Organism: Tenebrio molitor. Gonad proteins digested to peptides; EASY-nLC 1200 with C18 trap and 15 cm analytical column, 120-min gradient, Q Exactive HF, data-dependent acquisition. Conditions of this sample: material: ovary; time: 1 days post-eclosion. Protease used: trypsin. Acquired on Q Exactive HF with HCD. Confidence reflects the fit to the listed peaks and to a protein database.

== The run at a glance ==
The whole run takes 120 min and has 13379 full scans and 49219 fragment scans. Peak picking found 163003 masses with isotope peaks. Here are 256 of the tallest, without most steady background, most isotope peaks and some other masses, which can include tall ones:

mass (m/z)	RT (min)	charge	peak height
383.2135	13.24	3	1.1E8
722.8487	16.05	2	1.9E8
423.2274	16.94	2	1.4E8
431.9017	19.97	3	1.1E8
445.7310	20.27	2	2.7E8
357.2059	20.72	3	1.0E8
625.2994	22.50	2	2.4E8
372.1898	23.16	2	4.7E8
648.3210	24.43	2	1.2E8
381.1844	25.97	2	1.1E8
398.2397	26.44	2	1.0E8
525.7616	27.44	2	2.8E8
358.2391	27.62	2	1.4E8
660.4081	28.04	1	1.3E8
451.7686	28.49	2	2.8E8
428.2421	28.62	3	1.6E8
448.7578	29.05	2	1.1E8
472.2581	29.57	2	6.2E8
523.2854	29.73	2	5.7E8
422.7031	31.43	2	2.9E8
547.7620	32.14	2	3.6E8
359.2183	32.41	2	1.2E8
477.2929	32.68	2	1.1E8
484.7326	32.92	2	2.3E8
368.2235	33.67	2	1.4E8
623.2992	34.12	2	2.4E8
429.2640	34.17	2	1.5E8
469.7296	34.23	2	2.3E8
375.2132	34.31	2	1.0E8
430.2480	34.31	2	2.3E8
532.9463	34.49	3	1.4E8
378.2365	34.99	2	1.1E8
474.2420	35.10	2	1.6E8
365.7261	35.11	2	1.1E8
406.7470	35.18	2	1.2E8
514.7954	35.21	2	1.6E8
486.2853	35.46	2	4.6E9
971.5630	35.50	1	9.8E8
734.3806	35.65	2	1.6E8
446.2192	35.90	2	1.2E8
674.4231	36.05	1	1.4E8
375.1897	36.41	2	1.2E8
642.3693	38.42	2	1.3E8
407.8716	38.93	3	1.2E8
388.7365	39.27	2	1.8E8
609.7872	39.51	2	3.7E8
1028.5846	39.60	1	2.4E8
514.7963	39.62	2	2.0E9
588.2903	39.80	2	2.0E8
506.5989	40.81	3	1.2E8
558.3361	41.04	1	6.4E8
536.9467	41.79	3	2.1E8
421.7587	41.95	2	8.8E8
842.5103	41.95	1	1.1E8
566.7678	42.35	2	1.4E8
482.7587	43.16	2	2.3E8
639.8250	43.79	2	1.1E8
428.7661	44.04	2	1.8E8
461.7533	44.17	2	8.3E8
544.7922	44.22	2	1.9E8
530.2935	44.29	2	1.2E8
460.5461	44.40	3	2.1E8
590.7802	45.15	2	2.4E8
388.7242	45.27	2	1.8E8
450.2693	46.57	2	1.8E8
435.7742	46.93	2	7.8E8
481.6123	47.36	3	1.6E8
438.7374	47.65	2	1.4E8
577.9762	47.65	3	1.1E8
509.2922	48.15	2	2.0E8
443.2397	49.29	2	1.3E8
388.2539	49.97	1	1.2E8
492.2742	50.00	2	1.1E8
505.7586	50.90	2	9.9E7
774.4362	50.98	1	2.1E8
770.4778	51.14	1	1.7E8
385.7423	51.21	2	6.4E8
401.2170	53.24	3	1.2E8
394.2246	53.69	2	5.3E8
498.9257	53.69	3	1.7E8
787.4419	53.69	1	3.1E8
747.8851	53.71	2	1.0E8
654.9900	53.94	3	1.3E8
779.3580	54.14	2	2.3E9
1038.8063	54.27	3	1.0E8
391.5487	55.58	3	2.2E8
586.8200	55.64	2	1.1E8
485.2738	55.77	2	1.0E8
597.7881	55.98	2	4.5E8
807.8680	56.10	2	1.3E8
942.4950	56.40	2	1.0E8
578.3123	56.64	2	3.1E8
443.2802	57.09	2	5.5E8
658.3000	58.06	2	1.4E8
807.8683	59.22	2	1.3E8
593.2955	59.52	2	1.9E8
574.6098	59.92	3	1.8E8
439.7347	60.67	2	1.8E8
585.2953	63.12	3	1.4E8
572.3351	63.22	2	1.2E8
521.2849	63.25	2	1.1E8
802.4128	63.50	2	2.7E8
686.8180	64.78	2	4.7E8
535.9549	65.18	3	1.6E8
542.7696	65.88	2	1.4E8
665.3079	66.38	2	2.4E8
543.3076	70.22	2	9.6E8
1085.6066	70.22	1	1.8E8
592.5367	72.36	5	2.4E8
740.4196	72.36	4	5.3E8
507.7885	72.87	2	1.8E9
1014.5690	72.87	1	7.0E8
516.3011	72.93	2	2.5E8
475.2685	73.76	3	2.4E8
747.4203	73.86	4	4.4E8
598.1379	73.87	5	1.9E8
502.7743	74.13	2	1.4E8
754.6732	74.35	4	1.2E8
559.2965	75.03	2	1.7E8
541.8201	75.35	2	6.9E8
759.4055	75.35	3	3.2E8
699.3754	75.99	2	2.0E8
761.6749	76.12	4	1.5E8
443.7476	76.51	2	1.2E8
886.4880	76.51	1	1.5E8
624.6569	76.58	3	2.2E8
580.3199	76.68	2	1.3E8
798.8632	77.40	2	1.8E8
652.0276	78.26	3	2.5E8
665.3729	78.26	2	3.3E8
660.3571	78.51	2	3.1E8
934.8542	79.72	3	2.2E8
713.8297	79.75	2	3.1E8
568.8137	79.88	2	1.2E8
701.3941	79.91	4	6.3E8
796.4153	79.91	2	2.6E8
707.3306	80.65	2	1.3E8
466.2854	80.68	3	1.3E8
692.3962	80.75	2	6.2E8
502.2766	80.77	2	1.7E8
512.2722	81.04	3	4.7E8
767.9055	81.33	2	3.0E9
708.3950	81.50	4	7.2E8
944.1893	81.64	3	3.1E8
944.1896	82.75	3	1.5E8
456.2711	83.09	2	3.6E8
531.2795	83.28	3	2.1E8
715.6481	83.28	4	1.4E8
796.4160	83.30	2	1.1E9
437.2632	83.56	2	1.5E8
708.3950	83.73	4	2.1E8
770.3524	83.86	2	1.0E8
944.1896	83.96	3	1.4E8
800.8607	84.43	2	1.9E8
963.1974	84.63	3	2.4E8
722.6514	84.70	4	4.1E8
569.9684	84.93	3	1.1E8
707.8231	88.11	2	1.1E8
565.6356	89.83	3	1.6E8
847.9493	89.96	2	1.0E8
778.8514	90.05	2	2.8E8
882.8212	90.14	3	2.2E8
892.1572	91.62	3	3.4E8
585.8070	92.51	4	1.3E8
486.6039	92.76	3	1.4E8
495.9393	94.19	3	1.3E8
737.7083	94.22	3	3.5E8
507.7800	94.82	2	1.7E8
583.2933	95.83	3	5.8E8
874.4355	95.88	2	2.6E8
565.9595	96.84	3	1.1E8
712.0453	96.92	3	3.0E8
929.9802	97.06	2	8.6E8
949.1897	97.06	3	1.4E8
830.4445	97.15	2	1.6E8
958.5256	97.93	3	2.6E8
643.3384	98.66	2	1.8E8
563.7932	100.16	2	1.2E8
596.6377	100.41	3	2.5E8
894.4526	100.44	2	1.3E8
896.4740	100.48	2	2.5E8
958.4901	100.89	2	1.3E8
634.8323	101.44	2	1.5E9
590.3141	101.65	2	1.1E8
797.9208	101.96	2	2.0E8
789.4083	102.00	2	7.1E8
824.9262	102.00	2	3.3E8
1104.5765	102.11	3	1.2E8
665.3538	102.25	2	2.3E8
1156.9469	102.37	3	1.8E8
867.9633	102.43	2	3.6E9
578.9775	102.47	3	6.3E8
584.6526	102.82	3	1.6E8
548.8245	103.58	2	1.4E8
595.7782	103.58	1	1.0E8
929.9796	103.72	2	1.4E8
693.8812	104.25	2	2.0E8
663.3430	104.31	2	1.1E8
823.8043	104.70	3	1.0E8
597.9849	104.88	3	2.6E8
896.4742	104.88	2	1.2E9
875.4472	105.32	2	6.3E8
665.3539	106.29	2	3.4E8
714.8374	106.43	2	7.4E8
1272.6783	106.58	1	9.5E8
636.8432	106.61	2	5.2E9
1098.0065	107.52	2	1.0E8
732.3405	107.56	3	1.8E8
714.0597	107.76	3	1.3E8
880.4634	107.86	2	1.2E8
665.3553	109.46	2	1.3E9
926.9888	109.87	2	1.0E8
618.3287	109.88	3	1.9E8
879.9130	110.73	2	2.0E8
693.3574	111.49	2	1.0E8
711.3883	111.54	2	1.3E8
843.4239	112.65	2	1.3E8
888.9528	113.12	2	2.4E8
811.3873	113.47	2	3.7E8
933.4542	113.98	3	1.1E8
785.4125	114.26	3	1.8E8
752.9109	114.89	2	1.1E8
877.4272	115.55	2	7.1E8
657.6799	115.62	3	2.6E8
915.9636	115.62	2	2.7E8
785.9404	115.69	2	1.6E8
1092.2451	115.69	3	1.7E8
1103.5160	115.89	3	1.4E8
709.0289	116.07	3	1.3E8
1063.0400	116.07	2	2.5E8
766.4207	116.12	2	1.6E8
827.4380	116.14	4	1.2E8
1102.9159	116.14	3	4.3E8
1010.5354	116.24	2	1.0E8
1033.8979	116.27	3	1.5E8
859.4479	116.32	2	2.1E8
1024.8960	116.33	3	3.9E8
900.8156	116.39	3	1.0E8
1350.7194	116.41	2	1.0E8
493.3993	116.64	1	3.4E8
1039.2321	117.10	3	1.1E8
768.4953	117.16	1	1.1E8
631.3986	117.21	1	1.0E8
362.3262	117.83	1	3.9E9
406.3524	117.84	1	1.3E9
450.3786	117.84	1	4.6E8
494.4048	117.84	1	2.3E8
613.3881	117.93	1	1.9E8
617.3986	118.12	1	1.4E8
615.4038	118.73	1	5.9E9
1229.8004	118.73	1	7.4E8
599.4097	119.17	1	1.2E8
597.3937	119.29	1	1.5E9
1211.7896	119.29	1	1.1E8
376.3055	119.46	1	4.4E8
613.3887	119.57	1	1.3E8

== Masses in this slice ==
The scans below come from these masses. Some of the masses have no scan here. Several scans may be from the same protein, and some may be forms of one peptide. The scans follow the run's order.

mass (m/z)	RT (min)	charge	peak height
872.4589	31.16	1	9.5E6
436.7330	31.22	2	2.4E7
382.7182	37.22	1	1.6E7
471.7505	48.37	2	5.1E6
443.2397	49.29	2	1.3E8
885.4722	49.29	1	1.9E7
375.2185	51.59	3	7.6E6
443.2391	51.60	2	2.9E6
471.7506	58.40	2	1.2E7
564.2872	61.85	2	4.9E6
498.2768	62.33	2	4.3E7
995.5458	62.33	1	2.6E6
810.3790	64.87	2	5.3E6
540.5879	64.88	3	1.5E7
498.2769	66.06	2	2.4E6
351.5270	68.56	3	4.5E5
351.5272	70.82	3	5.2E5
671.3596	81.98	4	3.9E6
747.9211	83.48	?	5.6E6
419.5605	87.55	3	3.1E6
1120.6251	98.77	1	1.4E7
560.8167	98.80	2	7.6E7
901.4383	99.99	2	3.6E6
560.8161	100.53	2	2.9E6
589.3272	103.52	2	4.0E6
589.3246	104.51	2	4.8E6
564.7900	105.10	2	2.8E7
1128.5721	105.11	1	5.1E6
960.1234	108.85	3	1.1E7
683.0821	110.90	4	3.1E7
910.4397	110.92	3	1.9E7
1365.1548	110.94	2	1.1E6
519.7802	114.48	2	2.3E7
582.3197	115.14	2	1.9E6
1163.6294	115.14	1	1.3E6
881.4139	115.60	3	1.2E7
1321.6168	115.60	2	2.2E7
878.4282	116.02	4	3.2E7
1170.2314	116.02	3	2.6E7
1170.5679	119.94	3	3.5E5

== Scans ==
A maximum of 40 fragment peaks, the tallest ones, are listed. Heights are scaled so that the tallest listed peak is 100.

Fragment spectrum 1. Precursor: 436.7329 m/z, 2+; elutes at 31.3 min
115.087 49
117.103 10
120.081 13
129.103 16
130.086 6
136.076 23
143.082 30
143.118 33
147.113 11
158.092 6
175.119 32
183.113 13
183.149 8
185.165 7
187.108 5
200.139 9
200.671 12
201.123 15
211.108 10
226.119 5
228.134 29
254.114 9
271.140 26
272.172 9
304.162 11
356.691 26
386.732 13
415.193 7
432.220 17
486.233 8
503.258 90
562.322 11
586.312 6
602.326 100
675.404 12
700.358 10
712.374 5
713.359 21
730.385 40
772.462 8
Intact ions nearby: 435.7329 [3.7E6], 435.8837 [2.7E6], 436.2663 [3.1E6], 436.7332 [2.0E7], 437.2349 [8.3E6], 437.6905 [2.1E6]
Interpretation: [Carbamyl]-VQVAQER
How sure: 85%
Could also be: other, 15%
Peaks accounted for:
602.326: y5
503.258: y4
115.087: a1
730.385: y6
175.119: y1
143.082: b1
228.134: QV internal
271.140: b2
356.691: y6-H2O 2+
713.359: y6-NH3
432.220: y3
304.162: y2
200.139: QV-CO internal
254.114: b2-NH3
486.233: y4-NH3
415.193: y3-NH3
158.092: y1-NH3
712.374: y6-H2O

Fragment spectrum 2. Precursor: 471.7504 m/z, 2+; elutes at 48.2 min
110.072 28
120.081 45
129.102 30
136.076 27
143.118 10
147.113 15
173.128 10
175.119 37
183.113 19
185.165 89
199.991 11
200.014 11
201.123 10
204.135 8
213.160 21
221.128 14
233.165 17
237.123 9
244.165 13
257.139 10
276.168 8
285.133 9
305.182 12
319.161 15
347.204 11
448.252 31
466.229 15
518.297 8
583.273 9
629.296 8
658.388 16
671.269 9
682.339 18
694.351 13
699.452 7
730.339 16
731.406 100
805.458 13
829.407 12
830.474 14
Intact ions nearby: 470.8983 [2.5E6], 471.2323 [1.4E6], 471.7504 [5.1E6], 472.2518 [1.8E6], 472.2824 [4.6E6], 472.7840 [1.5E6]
Interpretation: LVTYFD[Carbamidomethyl]K
How sure: 75%
Could also be: other, 25%
Peaks accounted for:
185.165: a2
120.081: immonium F
129.102: y1-H2O
136.076: immonium Y
213.160: b2
730.339: y5
319.161: y2
147.113: y1
466.229: y3
829.407: y6
629.296: y4

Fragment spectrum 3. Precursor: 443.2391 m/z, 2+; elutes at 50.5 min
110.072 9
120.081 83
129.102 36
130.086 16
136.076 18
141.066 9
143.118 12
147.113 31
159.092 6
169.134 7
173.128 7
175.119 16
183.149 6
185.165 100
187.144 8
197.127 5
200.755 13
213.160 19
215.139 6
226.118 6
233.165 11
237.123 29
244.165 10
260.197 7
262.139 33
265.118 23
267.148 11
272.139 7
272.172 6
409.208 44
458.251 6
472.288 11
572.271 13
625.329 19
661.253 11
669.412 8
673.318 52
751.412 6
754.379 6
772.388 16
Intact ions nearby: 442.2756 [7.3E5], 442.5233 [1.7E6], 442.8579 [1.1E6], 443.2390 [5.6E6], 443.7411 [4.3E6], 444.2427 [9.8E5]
Interpretation: LVTYFDK
How sure: 99%
Peaks accounted for:
185.165: a2
120.081: immonium F
673.318: y5
409.208: y3
129.102: y1-H2O
262.139: y2
147.113: y1
237.123: TY-CO internal
265.118: TY internal
213.160: b2
136.076: immonium Y
772.388: y6
130.086: y1-NH3
572.271: y4
754.379: y6-H2O

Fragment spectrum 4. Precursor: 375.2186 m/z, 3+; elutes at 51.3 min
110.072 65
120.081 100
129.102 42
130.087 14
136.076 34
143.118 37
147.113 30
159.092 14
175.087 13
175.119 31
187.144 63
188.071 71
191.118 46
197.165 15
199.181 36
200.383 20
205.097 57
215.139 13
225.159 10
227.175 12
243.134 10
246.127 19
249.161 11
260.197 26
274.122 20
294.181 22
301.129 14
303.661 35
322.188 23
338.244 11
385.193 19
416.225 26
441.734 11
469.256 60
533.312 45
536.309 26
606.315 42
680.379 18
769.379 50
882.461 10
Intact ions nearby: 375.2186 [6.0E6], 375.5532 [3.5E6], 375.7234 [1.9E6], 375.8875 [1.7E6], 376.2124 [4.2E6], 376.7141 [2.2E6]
Interpretation: KIIYHFFR
How sure: 99%
Peaks accounted for:
120.081: immonium F
110.072: immonium H
469.256: y3
769.379: y5
606.315: y4
199.181: II-CO internal
303.661: y4 2+
136.076: immonium Y
175.119: y1
322.188: y2
385.193: y5 2+
301.129: YH internal
227.175: II internal
441.734: y6 2+
338.244: b3-NH3
225.159: b2-NH3
882.461: y6

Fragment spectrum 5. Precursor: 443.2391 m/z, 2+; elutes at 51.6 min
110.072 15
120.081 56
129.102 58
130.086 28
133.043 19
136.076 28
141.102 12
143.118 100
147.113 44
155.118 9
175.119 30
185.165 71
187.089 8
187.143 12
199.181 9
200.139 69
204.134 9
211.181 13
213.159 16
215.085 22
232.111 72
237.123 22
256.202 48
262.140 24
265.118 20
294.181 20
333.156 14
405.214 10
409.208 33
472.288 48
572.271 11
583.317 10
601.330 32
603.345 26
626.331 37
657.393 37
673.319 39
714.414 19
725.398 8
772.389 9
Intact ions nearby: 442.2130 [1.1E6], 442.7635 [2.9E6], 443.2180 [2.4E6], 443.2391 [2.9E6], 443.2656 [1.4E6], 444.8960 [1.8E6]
Same precursor as scan 3. Recurring here: that scan's b2, y1, y2, y3, y4, y5 and y6.
Interpretation: LVTYFDK
How sure: 99%
Peaks accounted for:
185.165: a2
129.102: y1-H2O
120.081: immonium F
147.113: y1
673.319: y5
409.208: y3
130.086: y1-NH3
136.076: immonium Y
262.140: y2
213.159: b2
572.271: y4
772.389: y6

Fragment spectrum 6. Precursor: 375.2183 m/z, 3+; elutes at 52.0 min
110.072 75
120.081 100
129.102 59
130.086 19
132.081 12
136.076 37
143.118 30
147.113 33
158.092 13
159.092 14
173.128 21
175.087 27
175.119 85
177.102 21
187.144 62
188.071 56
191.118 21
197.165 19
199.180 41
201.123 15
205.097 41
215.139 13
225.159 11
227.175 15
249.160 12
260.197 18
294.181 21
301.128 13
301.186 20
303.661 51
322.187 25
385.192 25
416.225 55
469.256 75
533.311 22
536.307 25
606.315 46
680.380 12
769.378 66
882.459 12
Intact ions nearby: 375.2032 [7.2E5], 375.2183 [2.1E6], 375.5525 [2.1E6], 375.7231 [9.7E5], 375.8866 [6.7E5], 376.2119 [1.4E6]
The same precursor as scan 4. Shared peaks include scan 4's y1, y2, y3, y4, y4 2+, y5, y5 2+ and y6.
Interpretation: KIIYHFFR
How sure: 99%
Peaks accounted for:
120.081: immonium F
175.119: y1
110.072: immonium H
469.256: y3
769.378: y5
303.661: y4 2+
606.315: y4
199.180: II-CO internal
136.076: immonium Y
322.187: y2
385.192: y5 2+
227.175: II internal
301.128: YH internal
158.092: y1-NH3
882.459: y6
225.159: b2-NH3

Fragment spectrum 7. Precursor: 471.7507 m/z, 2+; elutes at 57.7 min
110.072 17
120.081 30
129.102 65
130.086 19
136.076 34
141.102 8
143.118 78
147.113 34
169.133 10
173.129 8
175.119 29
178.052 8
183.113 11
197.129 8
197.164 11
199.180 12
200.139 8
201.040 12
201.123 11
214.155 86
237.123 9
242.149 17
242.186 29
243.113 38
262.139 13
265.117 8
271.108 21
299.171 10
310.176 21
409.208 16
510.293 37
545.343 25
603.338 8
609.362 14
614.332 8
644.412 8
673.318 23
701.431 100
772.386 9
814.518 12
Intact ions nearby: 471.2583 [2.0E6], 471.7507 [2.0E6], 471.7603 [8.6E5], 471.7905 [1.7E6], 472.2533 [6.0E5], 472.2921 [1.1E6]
Against scan 3, the neutral mass is about 57.02 Da heavier. Shared peaks include that scan's y1, y2, y3, y5 and y6.
Interpretation: [Carbamidomethyl]-LVTYFDK
How sure: 90%
Peaks accounted for:
143.118: a1
129.102: y1-H2O
136.076: immonium Y
147.113: y1
120.081: immonium F
242.186: a2
673.318: y5
130.086: y1-NH3
409.208: y3
262.139: y2
772.386: y6

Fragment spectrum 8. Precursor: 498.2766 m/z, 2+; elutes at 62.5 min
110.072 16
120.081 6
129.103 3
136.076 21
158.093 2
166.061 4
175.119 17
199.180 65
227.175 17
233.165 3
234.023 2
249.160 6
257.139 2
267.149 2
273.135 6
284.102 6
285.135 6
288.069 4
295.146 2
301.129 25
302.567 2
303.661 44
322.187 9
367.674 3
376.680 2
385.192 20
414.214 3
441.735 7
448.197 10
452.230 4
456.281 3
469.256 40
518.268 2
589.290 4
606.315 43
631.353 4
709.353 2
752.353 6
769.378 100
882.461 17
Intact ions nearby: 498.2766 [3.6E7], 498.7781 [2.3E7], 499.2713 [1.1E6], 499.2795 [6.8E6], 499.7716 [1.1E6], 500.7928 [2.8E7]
Compared with scan 6, the neutral mass is about 128.09 Da lighter. Shared peaks include scan 6's y1, y2, y3, y4, y4 2+, y5, y5 2+ and y6.
Interpretation: IIYHFFR
How sure: 99%
Peaks accounted for:
769.378: y5
199.180: a2
303.661: y4 2+
606.315: y4
469.256: y3
301.129: YH internal
136.076: immonium Y
385.192: y5 2+
882.461: y6
227.175: b2
175.119: y1
110.072: immonium H
448.197: YHF internal
322.187: y2
441.735: y6 2+
120.081: immonium F
273.135: YH-CO internal
285.135: HF internal
752.353: y5-NH3
452.230: y3-NH3
589.290: y4-NH3
414.214: IYH internal
257.139: HF-CO internal
376.680: y5-NH3 2+
158.093: y1-NH3
295.146: y4-NH3 2+

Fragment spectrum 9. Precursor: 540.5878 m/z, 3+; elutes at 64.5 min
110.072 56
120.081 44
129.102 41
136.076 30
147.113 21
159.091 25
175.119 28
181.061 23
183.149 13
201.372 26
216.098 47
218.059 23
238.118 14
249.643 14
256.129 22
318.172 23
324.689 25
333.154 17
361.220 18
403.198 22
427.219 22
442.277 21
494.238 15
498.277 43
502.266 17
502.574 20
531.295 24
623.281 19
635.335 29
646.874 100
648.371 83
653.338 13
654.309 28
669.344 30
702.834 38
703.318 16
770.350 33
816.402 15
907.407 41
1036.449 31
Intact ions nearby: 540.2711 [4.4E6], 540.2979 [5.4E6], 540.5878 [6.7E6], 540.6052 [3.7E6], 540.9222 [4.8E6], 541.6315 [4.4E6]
Interpretation: SQPSALEHFETSMR
How sure: 99%
Peaks accounted for:
110.072: immonium H
216.098: b2
120.081: immonium F
907.407: y7
702.834: y12 2+
770.350: y6
1036.449: y8
654.309: y11 2+
175.119: y1
256.129: PSA internal
623.281: y5
494.238: y4
238.118: PSA-H2O internal

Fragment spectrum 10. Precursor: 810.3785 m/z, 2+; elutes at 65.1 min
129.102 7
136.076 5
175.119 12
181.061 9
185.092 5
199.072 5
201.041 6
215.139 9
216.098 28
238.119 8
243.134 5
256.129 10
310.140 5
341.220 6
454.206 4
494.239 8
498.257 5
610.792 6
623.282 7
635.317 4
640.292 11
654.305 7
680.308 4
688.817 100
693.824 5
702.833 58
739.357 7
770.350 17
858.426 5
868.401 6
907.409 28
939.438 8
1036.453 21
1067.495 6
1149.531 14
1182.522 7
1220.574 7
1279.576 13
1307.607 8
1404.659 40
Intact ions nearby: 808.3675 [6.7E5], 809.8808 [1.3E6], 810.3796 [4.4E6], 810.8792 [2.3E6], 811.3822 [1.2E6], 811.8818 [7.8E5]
Same neutral mass as scan 9, at another charge. The peaks in common include scan 9's y1, y4, y5, y6, y7, y8, y11 2+ and y12 2+.
Interpretation: SQPSALEHFETSMR
How sure: 99%
Peaks accounted for:
702.833: y12 2+
1404.659: y12
216.098: b2
907.409: y7
1036.453: y8
770.350: y6
1149.531: y9
175.119: y1
256.129: PSA internal
215.139: LE-CO internal
1307.607: y11
238.119: PSA-H2O internal
494.239: y4
654.305: y11 2+
1220.574: y10
623.282: y5
610.792: y10 2+
243.134: LE internal
498.257: PSALE internal
199.072: b2-NH3
185.092: PS internal
693.824: y12-H2O 2+
454.206: y7 2+
635.317: PSALEH internal

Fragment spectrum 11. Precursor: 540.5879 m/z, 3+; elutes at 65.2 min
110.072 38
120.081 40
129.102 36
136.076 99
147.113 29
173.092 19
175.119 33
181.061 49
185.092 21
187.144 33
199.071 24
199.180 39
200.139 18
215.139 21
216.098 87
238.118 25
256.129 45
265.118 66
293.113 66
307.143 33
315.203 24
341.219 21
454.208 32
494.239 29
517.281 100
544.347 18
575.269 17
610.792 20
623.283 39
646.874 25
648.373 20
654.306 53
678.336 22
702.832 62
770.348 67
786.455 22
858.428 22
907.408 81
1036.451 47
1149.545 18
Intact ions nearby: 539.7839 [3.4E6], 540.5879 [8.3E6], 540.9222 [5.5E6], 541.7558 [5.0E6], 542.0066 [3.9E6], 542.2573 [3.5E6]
Same precursor as scan 9. Recurring here: that scan's y1, y4, y5, y6, y7, y8, y11 2+ and y12 2+.
Interpretation: SQPSALEHFETSMR
How sure: 99%
Peaks accounted for:
216.098: b2
907.408: y7
770.348: y6
702.832: y12 2+
654.306: y11 2+
1036.451: y8
256.129: PSA internal
120.081: immonium F
623.283: y5
110.072: immonium H
175.119: y1
454.208: y7 2+
494.239: y4
238.118: PSA-H2O internal
199.071: b2-NH3
185.092: PS internal
610.792: y10 2+
1149.545: y9
575.269: y9 2+

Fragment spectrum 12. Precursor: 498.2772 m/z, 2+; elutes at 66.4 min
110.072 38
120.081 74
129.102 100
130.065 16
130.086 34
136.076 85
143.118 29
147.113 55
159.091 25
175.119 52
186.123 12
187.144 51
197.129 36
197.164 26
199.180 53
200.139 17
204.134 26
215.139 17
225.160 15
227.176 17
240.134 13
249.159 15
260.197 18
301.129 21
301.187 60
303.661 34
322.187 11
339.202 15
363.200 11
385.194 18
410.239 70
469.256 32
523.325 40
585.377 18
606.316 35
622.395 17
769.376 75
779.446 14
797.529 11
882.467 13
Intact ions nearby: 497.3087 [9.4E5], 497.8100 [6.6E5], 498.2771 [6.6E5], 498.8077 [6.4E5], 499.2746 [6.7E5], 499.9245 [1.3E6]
Same precursor as scan 8, but 4 min later. Recurring here: that scan's y1, y2, y3, y4, y4 2+, y5, y5 2+ and y6.
Interpretation: IIYHFFR
How sure: 99%
Peaks accounted for:
136.076: immonium Y
769.376: y5
120.081: immonium F
199.180: a2
175.119: y1
110.072: immonium H
606.316: y4
303.661: y4 2+
469.256: y3
301.129: YH internal
385.194: y5 2+
227.176: b2
882.467: y6
322.187: y2

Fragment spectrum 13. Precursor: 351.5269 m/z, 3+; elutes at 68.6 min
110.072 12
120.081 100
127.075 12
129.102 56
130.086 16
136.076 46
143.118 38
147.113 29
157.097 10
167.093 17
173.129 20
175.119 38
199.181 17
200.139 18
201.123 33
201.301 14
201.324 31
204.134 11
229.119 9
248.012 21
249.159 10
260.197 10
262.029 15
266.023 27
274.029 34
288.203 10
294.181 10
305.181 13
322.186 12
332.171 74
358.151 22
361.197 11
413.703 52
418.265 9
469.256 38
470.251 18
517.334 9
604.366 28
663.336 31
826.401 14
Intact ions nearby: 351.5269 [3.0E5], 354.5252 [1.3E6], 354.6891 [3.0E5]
Against scan 12, the neutral mass is about 57.02 Da heavier. The peaks in common include that scan's y1, y2 and y3. Shifted by that mass, divided by the ion's charge: that scan's y4 to 663.336, y4 2+ to 332.171, y5 to 826.401, y5 2+ to 413.703.
Interpretation: IIYH[Carbamidomethyl]FFR
How sure: 90%
Peaks accounted for:
120.081: immonium F
332.171: y4 2+
413.703: y5 2+
136.076: immonium Y
469.256: y3
175.119: y1
663.336: y4
358.151: YH[Carbamidomethyl] internal
199.181: a2
826.401: y5
110.072: immonium H
322.186: y2

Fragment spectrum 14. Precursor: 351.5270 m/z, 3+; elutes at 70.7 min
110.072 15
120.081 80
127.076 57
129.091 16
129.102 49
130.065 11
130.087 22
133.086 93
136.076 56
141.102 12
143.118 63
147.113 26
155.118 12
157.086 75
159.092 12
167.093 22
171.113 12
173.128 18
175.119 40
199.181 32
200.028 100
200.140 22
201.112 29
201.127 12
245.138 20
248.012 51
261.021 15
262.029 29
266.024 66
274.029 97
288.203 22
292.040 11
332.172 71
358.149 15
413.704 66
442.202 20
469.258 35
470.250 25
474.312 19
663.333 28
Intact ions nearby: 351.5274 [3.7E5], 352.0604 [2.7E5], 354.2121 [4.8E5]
The same precursor as scan 13, but 2 min later. Recurring here: that scan's y1, y3, y4, y4 2+ and y5 2+.
Interpretation: IIYH[Carbamidomethyl]FFR
How sure: 90%
Peaks accounted for:
120.081: immonium F
332.172: y4 2+
413.704: y5 2+
136.076: immonium Y
175.119: y1
469.258: y3
199.181: a2
663.333: y4
470.250: y6 2+
110.072: immonium H

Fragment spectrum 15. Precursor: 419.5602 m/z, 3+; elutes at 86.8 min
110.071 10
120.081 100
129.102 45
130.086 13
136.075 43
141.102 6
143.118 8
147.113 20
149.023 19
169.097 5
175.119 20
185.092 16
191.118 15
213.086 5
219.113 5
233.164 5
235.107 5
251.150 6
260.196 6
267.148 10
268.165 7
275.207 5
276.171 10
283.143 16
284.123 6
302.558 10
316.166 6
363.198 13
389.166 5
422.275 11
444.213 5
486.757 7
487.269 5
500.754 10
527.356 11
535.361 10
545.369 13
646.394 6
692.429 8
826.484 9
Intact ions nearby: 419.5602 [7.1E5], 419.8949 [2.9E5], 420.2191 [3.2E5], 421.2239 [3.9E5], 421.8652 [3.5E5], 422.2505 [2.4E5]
Interpretation: DPAFYQLFKK
How sure: 99%
Peaks accounted for:
120.081: immonium F
129.102: y1-H2O
136.075: immonium Y
147.113: y1
185.092: a2
191.118: AF-CO internal
130.086: y1-NH3
422.275: y3
276.171: FK internal
535.361: y4
826.484: y6
646.394: y5-NH3
284.123: b3
316.166: PAF internal
141.102: PA-CO internal
213.086: b2
169.097: PA internal
219.113: AF internal
275.207: y2

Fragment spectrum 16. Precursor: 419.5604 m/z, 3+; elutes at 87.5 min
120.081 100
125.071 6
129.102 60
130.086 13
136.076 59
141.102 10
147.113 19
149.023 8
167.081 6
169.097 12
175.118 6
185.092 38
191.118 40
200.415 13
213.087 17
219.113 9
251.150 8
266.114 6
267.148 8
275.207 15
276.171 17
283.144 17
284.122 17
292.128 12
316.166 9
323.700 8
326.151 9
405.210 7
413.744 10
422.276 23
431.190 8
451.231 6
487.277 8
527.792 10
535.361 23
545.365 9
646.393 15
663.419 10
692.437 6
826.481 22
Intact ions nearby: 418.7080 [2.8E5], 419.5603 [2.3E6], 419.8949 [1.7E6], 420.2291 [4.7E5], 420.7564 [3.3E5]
Same precursor as scan 15. The peaks in common include scan 15's b2, b3, y1, y2, y3, y4 and y6.
Interpretation: DPAFYQLFKK
How sure: 99%
Peaks accounted for:
120.081: immonium F
129.102: y1-H2O
136.076: immonium Y
191.118: AF-CO internal
185.092: a2
422.276: y3
535.361: y4
826.481: y6
147.113: y1
213.087: b2
276.171: FK internal
284.122: b3
275.207: y2
646.393: y5-NH3
130.086: y1-NH3
292.128: YQ internal
169.097: PA internal
141.102: PA-CO internal
413.744: y6 2+
663.419: y5
219.113: AF internal
316.166: PAF internal
431.190: b4
487.277: y7 2+
323.700: y5-NH3 2+
405.210: YQL internal
266.114: b3-H2O

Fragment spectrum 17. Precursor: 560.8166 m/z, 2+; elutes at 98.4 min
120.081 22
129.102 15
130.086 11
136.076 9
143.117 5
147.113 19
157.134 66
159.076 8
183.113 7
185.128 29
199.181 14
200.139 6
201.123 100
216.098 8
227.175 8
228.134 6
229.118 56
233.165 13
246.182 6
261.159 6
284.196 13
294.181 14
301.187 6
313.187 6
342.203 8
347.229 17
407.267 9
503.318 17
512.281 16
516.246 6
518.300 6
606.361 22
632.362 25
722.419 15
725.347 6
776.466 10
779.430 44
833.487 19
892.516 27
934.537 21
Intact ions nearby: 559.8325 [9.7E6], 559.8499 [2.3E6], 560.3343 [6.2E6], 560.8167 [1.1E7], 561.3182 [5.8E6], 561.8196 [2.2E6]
Interpretation: DLLFEGVTVK
How sure: 99%
Peaks accounted for:
201.123: a2
229.118: b2
779.430: y7
892.516: y8
632.362: y6
120.081: immonium F
147.113: y1
503.318: y5
347.229: y3
129.102: y1-H2O
199.181: LL-CO internal
233.165: LF-CO internal
130.086: y1-NH3
227.175: LL internal
342.203: b3
246.182: y2
261.159: LF internal
Likely co-fragmented peptide: ALTGGIAQLFK (2+), giving b2 185.128, y2 294.181, y3 407.267, y5 606.361, y7 776.466, y8 833.487, y9 934.537

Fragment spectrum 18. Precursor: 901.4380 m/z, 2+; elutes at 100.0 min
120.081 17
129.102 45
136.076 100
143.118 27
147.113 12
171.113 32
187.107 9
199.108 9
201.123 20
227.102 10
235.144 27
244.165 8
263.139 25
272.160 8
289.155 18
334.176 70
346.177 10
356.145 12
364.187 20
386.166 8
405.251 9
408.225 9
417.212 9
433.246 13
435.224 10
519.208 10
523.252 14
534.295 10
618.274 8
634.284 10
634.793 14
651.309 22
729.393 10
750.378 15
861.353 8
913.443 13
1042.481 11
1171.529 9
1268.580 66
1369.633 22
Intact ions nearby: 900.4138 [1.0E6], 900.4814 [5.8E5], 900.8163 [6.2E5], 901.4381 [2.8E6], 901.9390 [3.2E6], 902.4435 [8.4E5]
Interpretation: AVYVTPEEYVQDNFK
How sure: 99%
Peaks accounted for:
136.076: immonium Y
334.176: b3
1268.580: y10
129.102: y1-H2O
171.113: b2
235.144: VY-CO internal
143.118: a2
263.139: VY internal
1369.633: y11
651.309: y5
364.187: YVT internal
201.123: VT internal
120.081: immonium F
750.378: y6
523.252: y4
634.793: y10 2+
913.443: y7
433.246: b4
147.113: y1
356.145: PEE internal
1042.481: y8
519.208: PEEY internal
346.177: YVT-H2O internal
227.102: PE internal
634.284: y5-NH3
534.295: b5
408.225: y3
405.251: a4
199.108: TP internal
1171.529: y9
618.274: PEEYV internal

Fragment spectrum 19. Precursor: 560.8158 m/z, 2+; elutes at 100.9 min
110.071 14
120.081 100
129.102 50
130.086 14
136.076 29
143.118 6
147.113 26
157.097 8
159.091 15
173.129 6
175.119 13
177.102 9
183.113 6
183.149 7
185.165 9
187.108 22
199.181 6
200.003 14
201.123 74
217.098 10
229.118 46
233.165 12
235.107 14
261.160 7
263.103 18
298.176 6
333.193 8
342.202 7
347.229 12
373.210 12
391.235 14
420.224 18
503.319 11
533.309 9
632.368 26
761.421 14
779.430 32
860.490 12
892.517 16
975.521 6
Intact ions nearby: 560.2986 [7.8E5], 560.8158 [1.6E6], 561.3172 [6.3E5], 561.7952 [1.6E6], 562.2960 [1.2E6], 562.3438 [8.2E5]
The same precursor as scan 17, but 2 min later. Recurring here: scan 17's b2, b3, y1, y3, y5, y6, y7 and y8.
Interpretation: DLLFEGVTVK
How sure: 99%
Peaks accounted for:
120.081: immonium F
201.123: a2
129.102: y1-H2O
229.118: b2
779.430: y7
147.113: y1
632.368: y6
892.517: y8
130.086: y1-NH3
761.421: y7-H2O
233.165: LF-CO internal
347.229: y3
503.319: y5
157.097: GV internal
342.202: b3
261.160: LF internal

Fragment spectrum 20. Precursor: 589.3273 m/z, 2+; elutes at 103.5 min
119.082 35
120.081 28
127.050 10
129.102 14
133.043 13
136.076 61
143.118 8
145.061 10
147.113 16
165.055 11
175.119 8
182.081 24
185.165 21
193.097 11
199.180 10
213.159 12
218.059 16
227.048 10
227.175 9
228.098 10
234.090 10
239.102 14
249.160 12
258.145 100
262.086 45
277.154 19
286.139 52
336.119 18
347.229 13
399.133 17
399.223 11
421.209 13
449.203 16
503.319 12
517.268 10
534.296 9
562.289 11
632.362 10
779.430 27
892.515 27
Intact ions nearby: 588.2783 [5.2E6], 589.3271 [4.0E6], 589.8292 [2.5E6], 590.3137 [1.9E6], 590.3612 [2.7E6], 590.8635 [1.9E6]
Compared with scan 17, this peptide measures about 57.02 Da heavier. Recurring here: scan 17's y1, y3, y5, y6, y7 and y8. Shifted by that mass: scan 17's b2 to 286.139, b3 to 399.223.
Interpretation: [Carbamidomethyl]-DLLFEGVTVK
How sure: 50%
Could also be: D[Carbamidomethyl]LLFEGVTVK, 20%; other, 30%
The site of the modification is ambiguous.
Peaks accounted for (best match):
258.145: a2
286.139: b2
120.081: immonium F
892.515: y8
779.430: y7
147.113: y1
129.102: y1-H2O
347.229: y3
503.319: y5
399.223: b3
145.061: a1
632.362: y6

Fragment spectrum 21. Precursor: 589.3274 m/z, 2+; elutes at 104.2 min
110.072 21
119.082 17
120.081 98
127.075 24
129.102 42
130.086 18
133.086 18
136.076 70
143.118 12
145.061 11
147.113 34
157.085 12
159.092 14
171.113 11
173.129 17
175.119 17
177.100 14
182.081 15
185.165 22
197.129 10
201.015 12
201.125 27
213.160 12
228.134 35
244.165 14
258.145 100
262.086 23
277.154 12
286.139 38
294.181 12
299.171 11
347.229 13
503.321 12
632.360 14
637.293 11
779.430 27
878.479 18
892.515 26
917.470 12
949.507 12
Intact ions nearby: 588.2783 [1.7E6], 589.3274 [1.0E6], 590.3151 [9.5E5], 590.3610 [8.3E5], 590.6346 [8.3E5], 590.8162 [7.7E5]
Against scan 17, this peptide measures about 57.02 Da heavier. The peaks in common include scan 17's y1, y3, y5, y6, y7 and y8. Moved by the same mass: scan 17's b2 to 286.139.
Interpretation: [Carbamidomethyl]-DLLFEGVTVK
How sure: 55%
Could also be: D[Carbamidomethyl]LLFEGVTVK, 15%; other, 30%
The site of the modification is ambiguous.
Peaks accounted for (best match):
258.145: a2
120.081: immonium F
129.102: y1-H2O
286.139: b2
147.113: y1
201.125: VT internal
779.430: y7
892.515: y8
130.086: y1-NH3
173.129: VT-CO internal
632.360: y6
347.229: y3
503.321: y5
145.061: a1

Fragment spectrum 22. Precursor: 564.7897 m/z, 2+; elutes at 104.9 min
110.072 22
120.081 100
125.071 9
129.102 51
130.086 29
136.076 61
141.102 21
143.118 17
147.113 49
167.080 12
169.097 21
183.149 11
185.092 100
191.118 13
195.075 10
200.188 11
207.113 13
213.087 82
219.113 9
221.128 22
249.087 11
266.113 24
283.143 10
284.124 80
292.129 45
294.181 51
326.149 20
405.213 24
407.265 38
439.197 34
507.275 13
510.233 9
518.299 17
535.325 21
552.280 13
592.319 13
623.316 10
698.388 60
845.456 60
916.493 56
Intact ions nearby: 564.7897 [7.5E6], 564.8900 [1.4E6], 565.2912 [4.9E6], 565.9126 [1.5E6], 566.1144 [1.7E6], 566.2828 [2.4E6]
Against scan 15, the neutral mass is about 128.09 Da lighter. The peaks in common include scan 15's b2, b3 and y1. Shifted by that mass: scan 15's y3 to 294.181 (y2 here), y4 to 407.265 (y3 here), y6 to 698.388 (y5 here).
Interpretation: DPAFYQLFK
How sure: 99%
Peaks accounted for:
185.092: a2
120.081: immonium F
213.087: b2
284.124: b3
136.076: immonium Y
845.456: y6
698.388: y5
916.493: y7
294.181: y2
129.102: y1-H2O
147.113: y1
292.129: YQ internal
407.265: y3
439.197: FYQ internal
130.086: y1-NH3
266.113: b3-H2O
405.213: YQL internal
141.102: PA-CO internal
169.097: PA internal
535.325: y4
518.299: y4-NH3
507.275: y8 2+
191.118: AF-CO internal
552.280: FYQL internal
195.075: b2-H2O
510.233: AFYQ internal
219.113: AF internal

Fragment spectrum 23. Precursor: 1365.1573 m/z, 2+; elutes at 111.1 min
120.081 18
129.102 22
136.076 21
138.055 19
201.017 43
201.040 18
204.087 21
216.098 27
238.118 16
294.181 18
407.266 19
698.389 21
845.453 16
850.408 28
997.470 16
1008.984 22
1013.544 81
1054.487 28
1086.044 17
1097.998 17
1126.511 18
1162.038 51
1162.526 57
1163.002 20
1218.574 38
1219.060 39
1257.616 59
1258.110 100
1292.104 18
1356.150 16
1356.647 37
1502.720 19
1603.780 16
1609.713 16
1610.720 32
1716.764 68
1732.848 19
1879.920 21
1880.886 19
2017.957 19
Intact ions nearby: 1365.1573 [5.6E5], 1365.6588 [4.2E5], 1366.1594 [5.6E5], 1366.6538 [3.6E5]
Against scan 10, the neutral mass is about 1109.56 Da heavier. Recurring here: scan 10's b2. Moved by the same mass, divided by the ion's charge: that scan's y4 to 1603.780 (y13 here), y5 to 1732.848 (y14 here), y6 to 1879.920 (y15 here), y7 2+ to 1008.984 (y16 2+ here), y12 2+ to 1257.616 (y21 2+ here).
Interpretation: SQPSALEHFETSMRDPAFYQLFK
How sure: 99%
Peaks accounted for:
1258.110: y21 2+ isotope
1013.544: y8
1716.764: b15
1257.616: y21 2+
1162.038: b20 2+
1218.574: b21 2+
1356.647: prec-NH3 2+
850.408: b8
216.098: b2
1008.984: y16 2+
129.102: y1-H2O
136.076: immonium Y
698.389: y5
1879.920: y15
1732.848: y14
407.266: y3
120.081: immonium F
294.181: y2
1292.104: b22 2+
1126.511: b10
1097.998: b19 2+
845.453: y6
1603.780: y13
997.470: b9
1356.150: prec-H2O 2+

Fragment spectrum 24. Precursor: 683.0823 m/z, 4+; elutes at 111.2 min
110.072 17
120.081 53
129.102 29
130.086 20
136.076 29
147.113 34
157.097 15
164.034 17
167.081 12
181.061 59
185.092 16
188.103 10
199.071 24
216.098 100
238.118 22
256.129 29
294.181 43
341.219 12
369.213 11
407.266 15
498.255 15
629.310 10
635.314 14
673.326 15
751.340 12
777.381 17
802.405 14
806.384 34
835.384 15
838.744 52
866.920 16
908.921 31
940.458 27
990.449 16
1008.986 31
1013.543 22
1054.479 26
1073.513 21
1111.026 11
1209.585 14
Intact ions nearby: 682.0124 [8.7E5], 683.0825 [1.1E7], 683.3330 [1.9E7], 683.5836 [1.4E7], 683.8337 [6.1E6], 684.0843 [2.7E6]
Same neutral mass as scan 23, at another charge and at about the same time. The peaks in common include that scan's b2, y2, y3, y8 and y16 2+.
Interpretation: SQPSALEHFETSMRDPAFYQLFK
How sure: 99%
Peaks accounted for:
216.098: b2
120.081: immonium F
838.744: y21 3+
294.181: y2
147.113: y1
806.384: y20 3+
1008.986: y16 2+
129.102: y1-H2O
256.129: PSA internal
136.076: immonium Y
940.458: y15 2+
199.071: b2-NH3
238.118: PSA-H2O internal
1013.543: y8
1073.513: y17 2+
130.086: y1-NH3
777.381: y19 3+
110.072: immonium H
185.092: PS internal
866.920: y14 2+
157.097: PS-CO internal
407.266: y3
498.255: PSALE internal
802.405: y13 2+
635.314: PSALEH internal
167.081: PS-H2O internal
369.213: PSAL internal
188.103: a2
629.310: y21 4+

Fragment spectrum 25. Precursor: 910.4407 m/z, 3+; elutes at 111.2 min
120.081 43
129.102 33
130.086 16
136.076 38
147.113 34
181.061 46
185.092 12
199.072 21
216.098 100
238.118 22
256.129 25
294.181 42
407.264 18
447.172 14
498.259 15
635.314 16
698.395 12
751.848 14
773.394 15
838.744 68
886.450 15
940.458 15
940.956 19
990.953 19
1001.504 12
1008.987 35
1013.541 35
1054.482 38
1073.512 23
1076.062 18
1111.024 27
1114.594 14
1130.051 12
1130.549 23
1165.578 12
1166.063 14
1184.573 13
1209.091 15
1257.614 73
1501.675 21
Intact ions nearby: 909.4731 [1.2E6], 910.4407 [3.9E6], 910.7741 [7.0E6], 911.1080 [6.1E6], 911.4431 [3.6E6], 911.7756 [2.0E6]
The same neutral mass as scan 24, at another charge and at about the same time. The peaks in common include that scan's y1, y2, y3, y8, y15 2+, y16 2+, y17 2+ and y21 3+.
Interpretation: SQPSALEHFETSMRDPAFYQLFK
How sure: 99%
Peaks accounted for:
216.098: b2
1257.614: y21 2+
838.744: y21 3+
120.081: immonium F
294.181: y2
136.076: immonium Y
1013.541: y8
1008.987: y16 2+
147.113: y1
129.102: y1-H2O
256.129: PSA internal
1130.549: y18 2+ isotope
1073.512: y17 2+
238.118: PSA-H2O internal
199.072: b2-NH3
940.956: y15 2+ isotope
407.264: y3
130.086: y1-NH3
635.314: PSALEH internal
940.458: y15 2+
498.259: PSALE internal
1209.091: y20 2+
185.092: PS internal
1165.578: y19 2+
1130.051: y18 2+
698.395: y5

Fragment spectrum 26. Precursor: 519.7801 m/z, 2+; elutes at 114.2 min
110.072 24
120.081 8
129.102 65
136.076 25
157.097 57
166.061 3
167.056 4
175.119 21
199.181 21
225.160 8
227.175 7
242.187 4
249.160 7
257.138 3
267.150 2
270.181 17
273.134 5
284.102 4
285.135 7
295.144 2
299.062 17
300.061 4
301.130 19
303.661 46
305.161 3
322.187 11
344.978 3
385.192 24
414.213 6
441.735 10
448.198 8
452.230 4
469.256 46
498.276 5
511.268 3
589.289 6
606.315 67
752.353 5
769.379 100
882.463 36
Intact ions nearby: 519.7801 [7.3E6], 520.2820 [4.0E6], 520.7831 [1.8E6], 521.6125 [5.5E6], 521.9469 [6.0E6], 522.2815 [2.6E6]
Compared with scan 13, this peptide measures about 14.01 Da lighter. Shared peaks include that scan's y1, y2 and y3.
Interpretation: [Carbamyl]-IIYHFFR
How sure: 90%
Peaks accounted for:
769.379: y5
606.315: y4
129.102: a1
157.097: b1
469.256: y3
303.661: y4 2+
882.463: y6
136.076: immonium Y
110.072: immonium H
385.192: y5 2+
175.119: y1
301.130: YH internal
270.181: b2
322.187: y2
441.735: y6 2+
120.081: immonium F
448.198: YHF internal
285.135: HF internal
589.289: y4-NH3
414.213: IYH internal
273.134: YH-CO internal
752.353: y5-NH3
242.187: a2
452.230: y3-NH3
511.268: prec-NH3 2+
257.138: HF-CO internal
305.161: y2-NH3
295.144: y4-NH3 2+

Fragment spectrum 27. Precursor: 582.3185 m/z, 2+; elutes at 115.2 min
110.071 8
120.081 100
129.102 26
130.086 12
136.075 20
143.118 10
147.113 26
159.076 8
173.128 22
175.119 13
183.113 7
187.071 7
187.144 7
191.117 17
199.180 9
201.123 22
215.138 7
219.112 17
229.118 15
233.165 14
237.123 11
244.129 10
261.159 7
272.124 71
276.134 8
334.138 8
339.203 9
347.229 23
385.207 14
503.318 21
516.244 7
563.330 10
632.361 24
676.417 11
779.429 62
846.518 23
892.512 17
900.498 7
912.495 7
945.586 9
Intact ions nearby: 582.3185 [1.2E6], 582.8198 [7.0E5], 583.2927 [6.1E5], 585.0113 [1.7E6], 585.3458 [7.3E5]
Against scan 17, this peptide measures about 43.00 Da heavier. Recurring here: scan 17's y1, y3, y5, y6, y7 and y8. Moved by the same mass: that scan's b2 to 272.124, b3 to 385.207.
Interpretation: [Carbamyl]-DLLFEGVTVK
How sure: 85%
Could also be: other, 15%
Peaks accounted for:
120.081: immonium F
272.124: b2
779.429: y7
129.102: y1-H2O
147.113: y1
632.361: y6
347.229: y3
173.128: VT-CO internal
201.123: VT internal
503.318: y5
892.512: y8
233.165: LF-CO internal
385.207: b3
130.086: y1-NH3
244.129: a2
334.138: FEG internal
159.076: EG-CO internal
261.159: LF internal
183.113: VT-H2O internal
187.071: EG internal

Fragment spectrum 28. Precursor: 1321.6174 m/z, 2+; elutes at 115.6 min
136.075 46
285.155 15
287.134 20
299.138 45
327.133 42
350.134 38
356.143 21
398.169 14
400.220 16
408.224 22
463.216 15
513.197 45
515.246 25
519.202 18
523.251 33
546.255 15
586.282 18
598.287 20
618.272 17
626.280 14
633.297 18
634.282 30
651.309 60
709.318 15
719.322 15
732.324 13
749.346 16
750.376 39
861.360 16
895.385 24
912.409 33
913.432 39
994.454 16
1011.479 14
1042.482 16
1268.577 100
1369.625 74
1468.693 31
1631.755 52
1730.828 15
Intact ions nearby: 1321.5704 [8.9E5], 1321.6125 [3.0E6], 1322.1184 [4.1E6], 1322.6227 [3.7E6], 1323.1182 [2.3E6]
Compared with scan 18, the neutral mass is about 840.36 Da heavier. Recurring here: scan 18's y3, y4, y5, y6, y7, y8, y10 and y11. Shifted by that mass: scan 18's b2 to 1011.479 (b9 here).
Interpretation: YYADLTNAVYVTPEEYVQDNFK
How sure: 99%
Peaks accounted for:
1268.577: y10
1369.625: y11
651.309: y5
1631.755: y13
136.075: immonium Y
299.138: a2
513.197: b4
327.133: b2
750.376: y6
913.432: y7
350.134: YAD internal
523.251: y4
912.409: b8
1468.693: y12
634.282: y5-NH3
895.385: b8-NH3
408.224: y3
356.143: PEE internal
287.134: TNA internal
598.287: a5
633.297: y5-H2O
618.272: PEEYV internal
994.454: b9-NH3
400.220: LTNA internal
1042.482: y8
1730.828: y14
463.216: YADL internal
709.318: b6-H2O
285.155: NAV internal
398.169: b3
1011.479: b9
626.280: b5

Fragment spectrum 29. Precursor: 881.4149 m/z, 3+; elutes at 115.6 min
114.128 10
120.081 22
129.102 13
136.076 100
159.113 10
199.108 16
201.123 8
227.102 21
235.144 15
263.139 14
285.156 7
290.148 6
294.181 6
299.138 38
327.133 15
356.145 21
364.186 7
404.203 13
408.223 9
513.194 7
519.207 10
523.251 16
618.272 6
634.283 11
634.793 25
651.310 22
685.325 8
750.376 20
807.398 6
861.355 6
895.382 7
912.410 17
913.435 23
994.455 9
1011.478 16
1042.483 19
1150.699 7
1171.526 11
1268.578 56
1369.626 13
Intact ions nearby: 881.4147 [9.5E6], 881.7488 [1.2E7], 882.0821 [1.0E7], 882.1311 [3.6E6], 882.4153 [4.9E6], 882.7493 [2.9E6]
The same neutral mass as scan 28, at another charge and at about the same time. Shared peaks include that scan's y3, y4, y5, y6, y7, y8, y10 and y11.
Interpretation: YYADLTNAVYVTPEEYVQDNFK
How sure: 99%
Peaks accounted for:
136.076: immonium Y
1268.578: y10
299.138: a2
634.793: y10 2+
913.435: y7
120.081: immonium F
651.310: y5
356.145: PEE internal
227.102: PE internal
750.376: y6
1042.483: y8
912.410: b8
199.108: TP internal
1011.478: b9
523.251: y4
327.133: b2
235.144: VY-CO internal
263.139: VY internal
129.102: y1-H2O
1369.626: y11
1171.526: y9
634.283: y5-NH3
519.207: PEEY internal
408.223: y3
994.455: b9-NH3
201.123: VT internal
285.156: NAV internal
364.186: YVT internal
895.382: b8-NH3
513.194: b4
618.272: PEEYV internal
294.181: y2

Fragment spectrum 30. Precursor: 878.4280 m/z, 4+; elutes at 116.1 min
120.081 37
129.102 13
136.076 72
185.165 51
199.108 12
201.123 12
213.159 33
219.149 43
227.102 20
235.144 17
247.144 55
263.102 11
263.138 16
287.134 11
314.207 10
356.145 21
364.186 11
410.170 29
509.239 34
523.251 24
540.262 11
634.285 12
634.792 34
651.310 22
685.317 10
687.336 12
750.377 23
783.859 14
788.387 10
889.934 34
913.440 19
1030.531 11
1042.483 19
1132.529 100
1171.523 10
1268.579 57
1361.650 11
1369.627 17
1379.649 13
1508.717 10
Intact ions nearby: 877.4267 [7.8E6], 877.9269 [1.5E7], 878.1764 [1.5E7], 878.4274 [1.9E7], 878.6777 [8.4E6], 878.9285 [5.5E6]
Interpretation: LVTYFDKYYADLTNAVYVTPEEYVQDNFK via the M+2 peak
How sure: 99%
Peaks accounted for:
1132.529: y28 3+
136.076: immonium Y
1268.579: y10
185.165: a2
120.081: immonium F
889.934: b15 2+
634.792: y10 2+
213.159: b2
523.251: y4
750.377: y6
651.310: y5
356.145: PEE internal
227.102: PE internal
913.440: y7
1042.483: y8
235.144: VY-CO internal
1369.627: y11
263.138: VY internal
1379.649: b11
129.102: y1-H2O
201.123: VT internal
199.108: TP internal
634.285: y5-NH3
263.102: FD internal
1030.531: b8
1361.650: b11-H2O
364.186: VTY internal
287.134: TNA internal
685.317: y11 2+
314.207: b3
788.387: b13-H2O 2+
1171.523: y9

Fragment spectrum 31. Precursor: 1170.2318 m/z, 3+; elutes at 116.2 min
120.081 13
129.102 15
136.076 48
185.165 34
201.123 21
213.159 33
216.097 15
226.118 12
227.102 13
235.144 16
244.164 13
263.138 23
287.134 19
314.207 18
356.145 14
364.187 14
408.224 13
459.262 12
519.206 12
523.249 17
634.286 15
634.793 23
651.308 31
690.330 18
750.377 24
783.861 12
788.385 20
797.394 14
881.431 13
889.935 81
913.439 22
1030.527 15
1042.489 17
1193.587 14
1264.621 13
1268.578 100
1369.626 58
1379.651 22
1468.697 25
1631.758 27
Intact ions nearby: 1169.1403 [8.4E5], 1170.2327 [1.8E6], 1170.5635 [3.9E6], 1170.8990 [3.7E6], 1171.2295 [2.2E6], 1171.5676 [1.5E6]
Compared with scan 29, this peptide measures about 866.45 Da heavier. Recurring here: that scan's y4, y5, y6, y7, y8, y10, y10 2+ and y11. Shifted by that mass: scan 29's b2 to 1193.587 (b9 here), b4 to 1379.651 (b11 here).
Interpretation: LVTYFDKYYADLTNAVYVTPEEYVQDNFK
How sure: 99%
Peaks accounted for:
1268.578: y10
889.935: b15 2+
1369.626: y11
136.076: immonium Y
185.165: a2
213.159: b2
651.308: y5
1631.758: y13
1468.697: y12
750.377: y6
263.138: VY internal
634.793: y10 2+
1379.651: b11
913.439: y7
201.123: VT internal
788.385: b13-H2O 2+
287.134: TNA internal
690.330: b11 2+
314.207: b3
1042.489: y8
523.249: y4
235.144: VY-CO internal
634.286: y5-NH3
129.102: y1-H2O
1030.527: b8
216.097: TN internal
356.145: PEE internal
1193.587: b9
364.187: VTY internal
797.394: b13 2+
408.224: y3
227.102: PE internal
1264.621: b10
120.081: immonium F
459.262: b4-H2O
519.206: PEEY internal

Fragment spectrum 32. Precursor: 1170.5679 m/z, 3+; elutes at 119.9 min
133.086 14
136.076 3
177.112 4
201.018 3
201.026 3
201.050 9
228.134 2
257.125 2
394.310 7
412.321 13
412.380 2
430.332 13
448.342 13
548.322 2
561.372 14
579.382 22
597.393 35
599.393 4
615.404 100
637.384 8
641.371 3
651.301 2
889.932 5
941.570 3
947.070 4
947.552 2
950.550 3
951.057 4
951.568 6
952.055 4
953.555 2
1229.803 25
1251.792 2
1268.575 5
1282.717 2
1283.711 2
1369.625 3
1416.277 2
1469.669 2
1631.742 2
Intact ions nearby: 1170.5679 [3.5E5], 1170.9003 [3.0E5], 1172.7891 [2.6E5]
Interpretation: LVTYFDKYYADLTNAVYVTPEEYVQDNFK via the M+1 peak
How sure: 60%
Could also be: other, 40%
Peaks accounted for:
889.932: b15 2+
1268.575: y10
1369.625: y11
136.076: immonium Y
651.301: y5
1631.742: y13

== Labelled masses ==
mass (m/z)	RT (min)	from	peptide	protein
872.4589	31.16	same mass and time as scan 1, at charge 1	[Carbamyl]-VQVAQER	Uncharacterized protein (A0A8J6H608)
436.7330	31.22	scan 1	[Carbamyl]-VQVAQER	Uncharacterized protein (A0A8J6H608)
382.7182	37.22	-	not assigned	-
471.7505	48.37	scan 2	LVTYFD[Carbamidomethyl]K (uncertain)	Uncharacterized protein (A0A8J6H608), if the peptide is right
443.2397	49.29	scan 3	LVTYFDK	Uncharacterized protein (A0A8J6H608)
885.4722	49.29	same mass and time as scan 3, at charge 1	LVTYFDK	Uncharacterized protein (A0A8J6H608)
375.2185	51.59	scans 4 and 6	KIIYHFFR	Uncharacterized protein (A0A8J6H608)
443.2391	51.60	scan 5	LVTYFDK	Uncharacterized protein (A0A8J6H608)
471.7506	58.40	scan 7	[Carbamidomethyl]-LVTYFDK	Uncharacterized protein (A0A8J6H608)
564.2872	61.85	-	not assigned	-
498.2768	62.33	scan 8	IIYHFFR	Uncharacterized protein (A0A8J6H608)
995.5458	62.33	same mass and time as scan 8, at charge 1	IIYHFFR	Uncharacterized protein (A0A8J6H608)
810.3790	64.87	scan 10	SQPSALEHFETSMR	Uncharacterized protein (A0A8J6H608)
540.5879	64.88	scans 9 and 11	SQPSALEHFETSMR	Uncharacterized protein (A0A8J6H608)
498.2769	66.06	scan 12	IIYHFFR	Uncharacterized protein (A0A8J6H608)
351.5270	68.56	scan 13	IIYH[Carbamidomethyl]FFR	Uncharacterized protein (A0A8J6H608)
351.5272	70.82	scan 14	IIYH[Carbamidomethyl]FFR	Uncharacterized protein (A0A8J6H608)
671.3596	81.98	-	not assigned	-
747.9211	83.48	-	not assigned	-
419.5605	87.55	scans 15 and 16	DPAFYQLFKK	Uncharacterized protein (A0A8J6H608)
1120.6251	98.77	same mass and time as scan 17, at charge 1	DLLFEGVTVK	Uncharacterized protein (A0A8J6H608)
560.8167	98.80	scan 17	DLLFEGVTVK	Uncharacterized protein (A0A8J6H608)
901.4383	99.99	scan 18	AVYVTPEEYVQDNFK	Uncharacterized protein (A0A8J6H608)
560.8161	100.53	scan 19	DLLFEGVTVK	Uncharacterized protein (A0A8J6H608)
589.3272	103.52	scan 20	[Carbamidomethyl]-DLLFEGVTVK (uncertain)	Uncharacterized protein (A0A8J6H608), if the peptide is right
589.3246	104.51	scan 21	[Carbamidomethyl]-DLLFEGVTVK (uncertain)	Uncharacterized protein (A0A8J6H608), if the peptide is right
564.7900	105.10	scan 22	DPAFYQLFK	Uncharacterized protein (A0A8J6H608)
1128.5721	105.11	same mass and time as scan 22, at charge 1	DPAFYQLFK	Uncharacterized protein (A0A8J6H608)
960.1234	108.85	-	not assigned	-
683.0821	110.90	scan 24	SQPSALEHFETSMRDPAFYQLFK	Uncharacterized protein (A0A8J6H608)
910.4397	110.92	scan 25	SQPSALEHFETSMRDPAFYQLFK	Uncharacterized protein (A0A8J6H608)
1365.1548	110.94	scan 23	SQPSALEHFETSMRDPAFYQLFK	Uncharacterized protein (A0A8J6H608)
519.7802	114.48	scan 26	[Carbamyl]-IIYHFFR	Uncharacterized protein (A0A8J6H608)
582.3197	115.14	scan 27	[Carbamyl]-DLLFEGVTVK	Uncharacterized protein (A0A8J6H608)
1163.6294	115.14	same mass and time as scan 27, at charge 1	[Carbamyl]-DLLFEGVTVK	Uncharacterized protein (A0A8J6H608)
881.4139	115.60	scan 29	YYADLTNAVYVTPEEYVQDNFK	Uncharacterized protein (A0A8J6H608)
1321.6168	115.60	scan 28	YYADLTNAVYVTPEEYVQDNFK	Uncharacterized protein (A0A8J6H608)
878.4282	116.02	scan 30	LVTYFDKYYADLTNAVYVTPEEYVQDNFK via the M+2 peak	Uncharacterized protein (A0A8J6H608)
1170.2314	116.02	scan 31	LVTYFDKYYADLTNAVYVTPEEYVQDNFK	Uncharacterized protein (A0A8J6H608)
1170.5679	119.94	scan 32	LVTYFDKYYADLTNAVYVTPEEYVQDNFK via the M+1 peak (uncertain)	Uncharacterized protein (A0A8J6H608), if the peptide is right

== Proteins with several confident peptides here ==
- Scans 1, 3, 4, 5, 6, 7, 8, 9, 10, 11, 12, 13, 14, 15, 16, 17, 18, 19, 22, 23, 24, 25, 26, 27, 28, 29, 30 and 31: 12 peptides of Uncharacterized protein (GEV33_014427, A0A8J6H608). These scans cover residues 404-434, 447-456 and 463-498 of its 915 residues. Scans 2, 20, 21 and 32 may belong here too.